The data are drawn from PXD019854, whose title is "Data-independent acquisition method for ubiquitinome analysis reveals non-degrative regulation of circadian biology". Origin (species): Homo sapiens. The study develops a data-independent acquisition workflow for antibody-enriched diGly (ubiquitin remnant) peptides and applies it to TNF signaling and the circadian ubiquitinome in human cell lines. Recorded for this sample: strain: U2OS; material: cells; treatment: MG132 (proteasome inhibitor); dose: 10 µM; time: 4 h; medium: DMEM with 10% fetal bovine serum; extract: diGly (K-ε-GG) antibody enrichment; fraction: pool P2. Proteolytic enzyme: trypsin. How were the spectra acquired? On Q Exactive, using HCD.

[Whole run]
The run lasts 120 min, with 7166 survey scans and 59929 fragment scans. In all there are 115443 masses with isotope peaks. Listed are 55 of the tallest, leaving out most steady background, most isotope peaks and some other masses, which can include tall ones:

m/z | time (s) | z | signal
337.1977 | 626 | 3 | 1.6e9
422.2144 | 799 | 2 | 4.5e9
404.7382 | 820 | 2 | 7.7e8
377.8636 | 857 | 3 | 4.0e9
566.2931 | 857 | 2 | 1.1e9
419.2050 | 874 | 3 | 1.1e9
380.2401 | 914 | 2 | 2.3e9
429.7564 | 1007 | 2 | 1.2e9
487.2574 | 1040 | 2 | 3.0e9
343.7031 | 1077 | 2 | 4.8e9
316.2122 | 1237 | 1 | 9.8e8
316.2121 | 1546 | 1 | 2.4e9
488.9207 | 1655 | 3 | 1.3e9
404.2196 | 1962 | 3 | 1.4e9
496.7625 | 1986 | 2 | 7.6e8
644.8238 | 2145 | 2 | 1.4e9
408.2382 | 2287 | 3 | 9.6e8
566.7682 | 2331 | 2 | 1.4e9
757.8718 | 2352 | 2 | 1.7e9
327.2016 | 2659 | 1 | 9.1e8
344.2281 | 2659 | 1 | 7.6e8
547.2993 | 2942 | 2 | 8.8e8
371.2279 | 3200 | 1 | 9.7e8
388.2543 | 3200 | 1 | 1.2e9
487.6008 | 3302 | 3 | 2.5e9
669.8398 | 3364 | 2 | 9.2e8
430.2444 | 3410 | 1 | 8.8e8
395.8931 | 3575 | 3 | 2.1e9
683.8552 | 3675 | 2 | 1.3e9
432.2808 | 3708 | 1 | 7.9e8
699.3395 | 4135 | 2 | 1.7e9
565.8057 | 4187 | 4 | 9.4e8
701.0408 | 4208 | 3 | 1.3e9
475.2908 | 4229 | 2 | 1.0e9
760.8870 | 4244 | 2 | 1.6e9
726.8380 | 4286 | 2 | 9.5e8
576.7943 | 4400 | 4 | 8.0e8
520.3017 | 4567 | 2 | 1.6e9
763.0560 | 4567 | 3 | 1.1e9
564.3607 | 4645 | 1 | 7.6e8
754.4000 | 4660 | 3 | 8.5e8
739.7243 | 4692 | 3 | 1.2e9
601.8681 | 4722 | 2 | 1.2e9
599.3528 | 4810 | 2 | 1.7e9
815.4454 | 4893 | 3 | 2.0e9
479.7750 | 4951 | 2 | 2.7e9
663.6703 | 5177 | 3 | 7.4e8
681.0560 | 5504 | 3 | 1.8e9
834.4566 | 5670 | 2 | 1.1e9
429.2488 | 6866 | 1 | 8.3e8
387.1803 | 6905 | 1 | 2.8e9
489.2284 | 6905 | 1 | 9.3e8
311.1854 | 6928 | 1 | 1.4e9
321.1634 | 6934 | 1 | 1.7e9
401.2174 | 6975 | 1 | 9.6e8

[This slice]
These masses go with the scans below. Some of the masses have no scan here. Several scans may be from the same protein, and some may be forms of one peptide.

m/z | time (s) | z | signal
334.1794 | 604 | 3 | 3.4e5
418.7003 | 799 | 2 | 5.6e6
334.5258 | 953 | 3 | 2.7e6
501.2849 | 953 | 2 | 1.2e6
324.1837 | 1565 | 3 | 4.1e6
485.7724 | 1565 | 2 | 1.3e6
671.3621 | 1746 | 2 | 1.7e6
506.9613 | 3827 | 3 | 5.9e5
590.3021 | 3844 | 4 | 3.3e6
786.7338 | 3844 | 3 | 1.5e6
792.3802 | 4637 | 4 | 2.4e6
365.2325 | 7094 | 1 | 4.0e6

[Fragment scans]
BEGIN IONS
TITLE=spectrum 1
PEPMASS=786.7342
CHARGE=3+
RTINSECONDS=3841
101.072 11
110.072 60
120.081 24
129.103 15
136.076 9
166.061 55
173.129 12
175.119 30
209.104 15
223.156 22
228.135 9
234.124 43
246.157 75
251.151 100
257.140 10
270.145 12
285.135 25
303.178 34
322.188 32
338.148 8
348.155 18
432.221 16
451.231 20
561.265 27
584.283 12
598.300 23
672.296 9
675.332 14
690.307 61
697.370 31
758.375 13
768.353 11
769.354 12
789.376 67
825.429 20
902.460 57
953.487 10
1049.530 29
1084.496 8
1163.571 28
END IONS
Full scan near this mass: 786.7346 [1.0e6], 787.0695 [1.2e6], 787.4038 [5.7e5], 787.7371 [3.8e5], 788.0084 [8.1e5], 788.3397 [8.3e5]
Best candidate: IHAEFVQQK[+114.0429]NFLVEEEQR 99%
Peak identities:
| m/z | ion |
|---|---|
| 251.151 | b2 |
| 789.376 | y6 |
| 690.307 | y5 |
| 110.072 | imm H |
| 902.460 | y7 |
| 303.178 | y2 |
| 322.188 | b3 |
| 697.370 | b6 |
| 175.119 | y1 |
| 1049.530 | y8 |
| 1163.571 | y9 |
| 561.265 | y4 |
| 120.081 | imm F |
| 598.300 | b5 |
| 223.156 | a2 |
| 451.231 | b4 |
| 825.429 | b7 |
| 348.155 | AEF internal |
| 432.221 | y3 |
| 209.104 | HA internal |
| 101.072 | imm Q |
| 953.487 | b8 |
| 672.296 | y5-H2O |
| 228.135 | VQ internal |
| 338.148 | HAE internal |

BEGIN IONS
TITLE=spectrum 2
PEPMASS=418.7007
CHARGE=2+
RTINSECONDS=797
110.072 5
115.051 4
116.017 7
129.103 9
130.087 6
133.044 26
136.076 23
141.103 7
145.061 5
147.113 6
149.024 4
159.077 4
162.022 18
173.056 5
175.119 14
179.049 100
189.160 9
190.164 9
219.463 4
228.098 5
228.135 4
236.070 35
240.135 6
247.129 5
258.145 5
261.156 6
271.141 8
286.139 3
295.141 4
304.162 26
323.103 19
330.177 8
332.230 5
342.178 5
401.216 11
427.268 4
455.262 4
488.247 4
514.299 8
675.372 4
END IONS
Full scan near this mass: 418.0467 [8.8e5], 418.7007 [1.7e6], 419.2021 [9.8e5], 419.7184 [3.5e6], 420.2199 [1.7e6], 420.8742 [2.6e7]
Best candidate: SK[+114.0429]AISGC[+57.0215] 99%
Peak identities:
| m/z | ion |
|---|---|
| 179.049 | y1 |
| 236.070 | y2 |
| 133.044 | imm C(cam) |
| 323.103 | y3 |
| 401.216 | b3 |
| 514.299 | b4 |
| 330.177 | b2 |
| 240.135 | ISG-H2O internal |
| 258.145 | ISG internal |
| 145.061 | SG internal |
| 427.268 | K[+114.0429]AI internal |

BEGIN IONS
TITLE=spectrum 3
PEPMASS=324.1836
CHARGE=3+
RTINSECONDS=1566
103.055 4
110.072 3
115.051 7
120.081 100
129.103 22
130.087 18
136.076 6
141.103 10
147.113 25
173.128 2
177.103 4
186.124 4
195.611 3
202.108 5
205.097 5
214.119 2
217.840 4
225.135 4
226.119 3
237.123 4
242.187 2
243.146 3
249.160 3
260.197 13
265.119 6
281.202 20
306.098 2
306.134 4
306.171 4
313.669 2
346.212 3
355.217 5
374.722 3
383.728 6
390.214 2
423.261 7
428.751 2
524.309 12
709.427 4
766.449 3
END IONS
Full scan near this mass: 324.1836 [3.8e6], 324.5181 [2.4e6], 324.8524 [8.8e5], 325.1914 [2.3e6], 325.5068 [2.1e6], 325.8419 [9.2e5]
Best candidate: FGK[+114.0429]TYLK 99%
Peak identities:
| m/z | ion |
|---|---|
| 120.081 | imm F |
| 147.113 | y1 |
| 129.103 | y1-H2O |
| 130.087 | y1-NH3 |
| 260.197 | y2 |
| 524.309 | y4 |
| 423.261 | y3 |
| 383.728 | y5²⁺ |
| 136.076 | imm Y |
| 265.119 | TY internal |
| 205.097 | b2 |
| 237.123 | TY-CO internal |
| 177.103 | a2 |
| 374.722 | y5-H2O²⁺ |
| 766.449 | y5 |
| 242.187 | y2-H2O |

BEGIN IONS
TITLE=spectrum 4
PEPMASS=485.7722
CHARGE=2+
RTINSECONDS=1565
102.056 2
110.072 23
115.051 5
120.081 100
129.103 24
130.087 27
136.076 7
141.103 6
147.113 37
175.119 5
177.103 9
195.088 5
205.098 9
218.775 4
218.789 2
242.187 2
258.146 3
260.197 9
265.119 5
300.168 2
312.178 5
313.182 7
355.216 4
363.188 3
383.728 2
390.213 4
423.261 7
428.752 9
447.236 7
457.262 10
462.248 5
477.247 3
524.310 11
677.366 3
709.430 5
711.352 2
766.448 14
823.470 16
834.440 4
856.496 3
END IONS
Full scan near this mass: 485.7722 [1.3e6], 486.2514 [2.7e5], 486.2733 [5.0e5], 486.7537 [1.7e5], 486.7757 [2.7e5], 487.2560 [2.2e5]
The same neutral mass as scan 3, in a different charge state and at about the same time. Recurring here: that scan's b2, y1, y2, y3, y4, y5 and y5²⁺.
Best candidate: FGK[+114.0429]TYLK 99%
Peak identities:
| m/z | ion |
|---|---|
| 120.081 | imm F |
| 147.113 | y1 |
| 130.087 | y1-NH3 |
| 129.103 | y1-H2O |
| 823.470 | y6 |
| 766.448 | y5 |
| 524.310 | y4 |
| 177.103 | a2 |
| 205.098 | b2 |
| 260.197 | y2 |
| 423.261 | y3 |
| 447.236 | b3 |
| 136.076 | imm Y |
| 265.119 | TY internal |
| 242.187 | y2-H2O |
| 383.728 | y5²⁺ |
| 711.352 | b5 |
| 300.168 | GK[+114.0429] internal |

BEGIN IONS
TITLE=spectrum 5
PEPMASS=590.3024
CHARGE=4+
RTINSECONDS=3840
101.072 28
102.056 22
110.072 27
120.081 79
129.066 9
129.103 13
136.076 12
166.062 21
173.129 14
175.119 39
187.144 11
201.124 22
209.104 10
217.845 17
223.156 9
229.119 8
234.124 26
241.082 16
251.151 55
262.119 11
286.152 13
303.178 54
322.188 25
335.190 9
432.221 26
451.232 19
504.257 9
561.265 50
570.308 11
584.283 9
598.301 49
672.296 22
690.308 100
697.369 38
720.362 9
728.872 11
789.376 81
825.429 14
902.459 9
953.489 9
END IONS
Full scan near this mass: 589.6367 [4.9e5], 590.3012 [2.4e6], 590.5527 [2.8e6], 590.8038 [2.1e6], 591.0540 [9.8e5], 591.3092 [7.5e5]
The same neutral mass as scan 1, at another charge and at about the same time. Recurring here: scan 1's b8, y1, y2, y3, y4, y5, y6 and y7.
Best candidate: IHAEFVQQK[+114.0429]NFLVEEEQR 99%
Peak identities:
| m/z | ion |
|---|---|
| 690.308 | y5 |
| 789.376 | y6 |
| 120.081 | imm F |
| 251.151 | b2 |
| 303.178 | y2 |
| 561.265 | y4 |
| 598.301 | b5 |
| 175.119 | y1 |
| 697.369 | b6 |
| 101.072 | imm Q |
| 110.072 | imm H |
| 432.221 | y3 |
| 234.124 | NF-CO internal |
| 322.188 | b3 |
| 672.296 | y5-H2O |
| 102.056 | imm E |
| 201.124 | VE-CO internal |
| 451.232 | b4 |
| 825.429 | b7 |
| 286.152 | y2-NH3 |
| 728.872 | b11²⁺ |
| 262.119 | NF internal |
| 570.308 | a5 |
| 209.104 | HA internal |
| 953.489 | b8 |
| 720.362 | b11-NH3²⁺ |
| 223.156 | a2 |
| 902.459 | y7 |
| 504.257 | K[+114.0429]NF internal |
| 229.119 | VE internal |

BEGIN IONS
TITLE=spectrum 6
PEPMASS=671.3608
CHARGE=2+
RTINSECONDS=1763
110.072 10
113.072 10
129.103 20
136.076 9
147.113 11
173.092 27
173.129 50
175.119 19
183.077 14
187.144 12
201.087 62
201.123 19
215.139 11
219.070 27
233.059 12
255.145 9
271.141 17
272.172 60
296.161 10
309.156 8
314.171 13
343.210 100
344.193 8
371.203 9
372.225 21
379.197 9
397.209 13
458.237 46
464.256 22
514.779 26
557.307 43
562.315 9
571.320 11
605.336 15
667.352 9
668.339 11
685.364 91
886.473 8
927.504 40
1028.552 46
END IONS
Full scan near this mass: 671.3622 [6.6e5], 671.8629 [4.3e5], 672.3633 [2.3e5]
Best candidate: EALTK[+114.0429]QVDAPR 99%
Peak identities:
| m/z | ion |
|---|---|
| 343.210 | y3 |
| 685.364 | y6 |
| 201.087 | b2 |
| 272.172 | y2 |
| 458.237 | y4 |
| 1028.552 | y8 |
| 557.307 | y5 |
| 927.504 | y7 |
| 173.092 | a2 |
| 514.779 | y8²⁺ |
| 464.256 | y7²⁺ |
| 175.119 | y1 |
| 183.077 | b2-H2O |
| 397.209 | b4-H2O |
| 314.171 | b3 |
| 187.144 | LT-CO internal |
| 571.320 | y9²⁺ |
| 215.139 | LT internal |
| 668.339 | y6-NH3 |
| 296.161 | b3-H2O |
| 667.352 | y6-H2O |
| 255.145 | y2-NH3 |
| 371.203 | K[+114.0429]Q internal |
| 562.315 | y9-H2O²⁺ |
| 344.193 | TK[+114.0429] internal |

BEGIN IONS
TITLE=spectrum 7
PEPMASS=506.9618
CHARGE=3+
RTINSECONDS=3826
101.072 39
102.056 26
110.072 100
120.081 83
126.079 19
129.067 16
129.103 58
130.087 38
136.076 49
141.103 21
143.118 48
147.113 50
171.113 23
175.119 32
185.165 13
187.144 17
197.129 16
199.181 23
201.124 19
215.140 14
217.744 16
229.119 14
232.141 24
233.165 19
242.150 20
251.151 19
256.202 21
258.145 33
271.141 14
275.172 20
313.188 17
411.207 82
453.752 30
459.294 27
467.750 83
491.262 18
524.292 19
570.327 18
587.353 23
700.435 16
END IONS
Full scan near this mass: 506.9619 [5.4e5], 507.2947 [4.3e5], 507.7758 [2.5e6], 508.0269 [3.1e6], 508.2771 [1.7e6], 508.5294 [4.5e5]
Best candidate: TK[+114.0429]FISQLQALQK 95%
Peak identities:
| m/z | ion |
|---|---|
| 120.081 | imm F |
| 129.103 | y1-H2O |
| 147.113 | y1 |
| 101.072 | imm Q |
| 130.087 | y1-NH3 |
| 258.145 | y2-NH3 |
| 459.294 | y4 |
| 587.353 | y5 |
| 275.172 | y2 |
| 491.262 | b3 |
| 570.327 | y5-NH3 |
| 313.188 | LQA internal |
| 700.435 | y6 |

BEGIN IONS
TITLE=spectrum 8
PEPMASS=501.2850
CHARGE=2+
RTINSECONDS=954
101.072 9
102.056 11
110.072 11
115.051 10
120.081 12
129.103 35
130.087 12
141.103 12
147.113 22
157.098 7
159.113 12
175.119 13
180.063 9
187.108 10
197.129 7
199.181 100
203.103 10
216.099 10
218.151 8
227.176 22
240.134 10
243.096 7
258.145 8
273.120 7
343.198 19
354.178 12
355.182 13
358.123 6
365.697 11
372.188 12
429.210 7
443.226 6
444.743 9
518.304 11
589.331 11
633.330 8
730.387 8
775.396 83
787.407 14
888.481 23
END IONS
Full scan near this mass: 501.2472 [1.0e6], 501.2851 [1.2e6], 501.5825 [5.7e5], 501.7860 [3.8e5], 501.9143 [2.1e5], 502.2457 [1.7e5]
Best candidate: ILGEK[+114.0429]EAK 99%
Peak identities:
| m/z | ion |
|---|---|
| 199.181 | a2 |
| 775.396 | y6 |
| 129.103 | y1-H2O |
| 888.481 | y7 |
| 227.176 | b2 |
| 147.113 | y1 |
| 354.178 | EK[+114.0429]-H2O internal |
| 372.188 | EK[+114.0429] internal |
| 130.087 | y1-NH3 |
| 589.331 | y4 |
| 102.056 | imm E |
| 444.743 | y7²⁺ |
| 218.151 | y2 |
| 429.210 | GEK[+114.0429] internal |
| 443.226 | K[+114.0429]EA internal |

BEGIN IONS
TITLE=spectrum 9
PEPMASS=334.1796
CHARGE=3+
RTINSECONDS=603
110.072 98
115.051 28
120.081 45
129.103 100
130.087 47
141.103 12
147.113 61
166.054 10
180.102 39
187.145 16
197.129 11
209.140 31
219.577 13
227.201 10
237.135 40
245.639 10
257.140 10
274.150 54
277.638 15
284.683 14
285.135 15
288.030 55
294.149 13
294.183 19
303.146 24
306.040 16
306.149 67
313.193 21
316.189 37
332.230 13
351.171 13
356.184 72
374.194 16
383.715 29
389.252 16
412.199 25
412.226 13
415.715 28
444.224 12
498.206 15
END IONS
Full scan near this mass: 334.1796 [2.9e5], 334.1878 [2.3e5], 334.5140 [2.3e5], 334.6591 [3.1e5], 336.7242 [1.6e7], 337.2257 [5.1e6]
Best candidate: IM[+15.9949]DHVK[+114.0429]K 99%
Peak identities:
| m/z | ion |
|---|---|
| 129.103 | y1-H2O |
| 110.072 | imm H |
| 147.113 | y1 |
| 130.087 | y1-NH3 |
| 313.193 | y4²⁺ |
| 389.252 | y2 |
| 412.226 | y6-CH4SO²⁺ |
| 444.224 | y6²⁺ |
| 197.129 | b2-CH4SO |

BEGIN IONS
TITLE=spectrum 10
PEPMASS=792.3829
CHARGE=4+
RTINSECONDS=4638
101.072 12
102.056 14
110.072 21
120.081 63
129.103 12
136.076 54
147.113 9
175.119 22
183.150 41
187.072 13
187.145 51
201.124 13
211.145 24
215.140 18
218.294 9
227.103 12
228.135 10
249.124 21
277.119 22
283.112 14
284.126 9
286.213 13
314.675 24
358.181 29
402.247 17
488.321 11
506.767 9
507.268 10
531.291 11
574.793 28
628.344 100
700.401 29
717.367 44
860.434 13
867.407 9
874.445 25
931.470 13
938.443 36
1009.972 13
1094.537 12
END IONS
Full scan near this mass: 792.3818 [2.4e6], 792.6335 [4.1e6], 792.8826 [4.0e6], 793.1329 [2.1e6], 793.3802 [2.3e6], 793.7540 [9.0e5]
Best candidate: FEEGM[+15.9949]TVK[+114.0429]HC[+57.0215]ALSLVGEPIM[+15.9949]YPEINR 90%
Peak identities:
| m/z | ion |
|---|---|
| 628.344 | y5 |
| 120.081 | imm F |
| 136.076 | imm Y |
| 717.367 | y12²⁺ |
| 183.150 | PI-CO internal |
| 938.443 | y7 |
| 358.181 | PIM[+15.9949] internal |
| 574.793 | y9²⁺ |
| 874.445 | y7-CH4SO |
| 211.145 | PI internal |
| 314.675 | y5²⁺ |
| 277.119 | b2 |
| 175.119 | y1 |
| 249.124 | a2 |
| 110.072 | imm H |
| 402.247 | y3 |
| 102.056 | imm E |
| 1009.972 | b17²⁺ |
| 187.072 | EG internal |
| 201.124 | TV internal |
| 227.103 | EP internal |
| 531.291 | y4 |
| 228.135 | IN internal |
| 284.126 | GEP internal |
| 867.407 | b14²⁺ |

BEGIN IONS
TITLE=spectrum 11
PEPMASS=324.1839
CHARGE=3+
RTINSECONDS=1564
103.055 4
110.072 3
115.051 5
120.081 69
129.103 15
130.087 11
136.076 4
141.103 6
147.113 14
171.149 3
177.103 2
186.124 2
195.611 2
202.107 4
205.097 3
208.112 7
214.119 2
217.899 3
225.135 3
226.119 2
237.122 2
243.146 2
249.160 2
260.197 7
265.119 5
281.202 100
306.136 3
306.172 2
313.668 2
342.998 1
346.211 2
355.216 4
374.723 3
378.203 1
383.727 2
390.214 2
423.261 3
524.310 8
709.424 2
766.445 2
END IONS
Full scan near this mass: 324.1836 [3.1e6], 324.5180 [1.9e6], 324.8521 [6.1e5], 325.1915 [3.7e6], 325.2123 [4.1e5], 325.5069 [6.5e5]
The same neutral mass as scan 4, in a different charge state and at about the same time. Recurring here: that scan's b2, y1, y2, y3, y4, y5 and y5²⁺.
Best candidate: FGK[+114.0429]TYLK 99%
Peak identities:
| m/z | ion |
|---|---|
| 120.081 | imm F |
| 129.103 | y1-H2O |
| 147.113 | y1 |
| 130.087 | y1-NH3 |
| 524.310 | y4 |
| 260.197 | y2 |
| 265.119 | TY internal |
| 136.076 | imm Y |
| 423.261 | y3 |
| 374.723 | y5-H2O²⁺ |
| 205.097 | b2 |
| 383.727 | y5²⁺ |
| 237.122 | TY-CO internal |
| 177.103 | a2 |
| 766.445 | y5 |
| 378.203 | TYL internal |

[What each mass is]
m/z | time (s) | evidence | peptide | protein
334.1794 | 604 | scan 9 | IM[+15.9949]DHVK[+114.0429]K | TYW1B (or a close relative)
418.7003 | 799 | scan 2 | SK[+114.0429]AISGC[+57.0215] | TYW1B (or a close relative)
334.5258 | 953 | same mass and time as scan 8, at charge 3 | ILGEK[+114.0429]EAK | TRIM21
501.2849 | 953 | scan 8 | ILGEK[+114.0429]EAK | TRIM21
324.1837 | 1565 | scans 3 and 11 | FGK[+114.0429]TYLK | TYW1B (or a close relative)
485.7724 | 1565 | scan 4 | FGK[+114.0429]TYLK | TYW1B (or a close relative)
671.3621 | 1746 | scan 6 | EALTK[+114.0429]QVDAPR | TYW1B
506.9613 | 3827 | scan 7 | TK[+114.0429]FISQLQALQK | TYW1B (or a close relative)
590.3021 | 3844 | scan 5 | IHAEFVQQK[+114.0429]NFLVEEEQR | TRIM21
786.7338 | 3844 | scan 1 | IHAEFVQQK[+114.0429]NFLVEEEQR | TRIM21
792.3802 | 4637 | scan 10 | FEEGM[+15.9949]TVK[+114.0429]HC[+57.0215]ALSLVGEPIM[+15.9949]YPEINR | TYW1B (or a close relative)
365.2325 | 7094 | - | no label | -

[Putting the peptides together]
- Scans 1, 5 and 8: 2 peptides of E3 ubiquitin-protein ligase TRIM21 (TRIM21, P19474). These scans cover residues 178-195 and 210-217 of its 475 residues.
- Scans 2, 3, 4, 6, 7, 9, 10 and 11: 6 peptides of S-adenosyl-L-methionine-dependent tRNA 4-demethylwyosine synthase TYW1B (TYW1B, Q6NUM6). These scans cover residues 118-124, 188-199, 274-280, 316-326, 407-432 and 662-668 of its 668 residues. 5 of the peptides could also come from a close relative.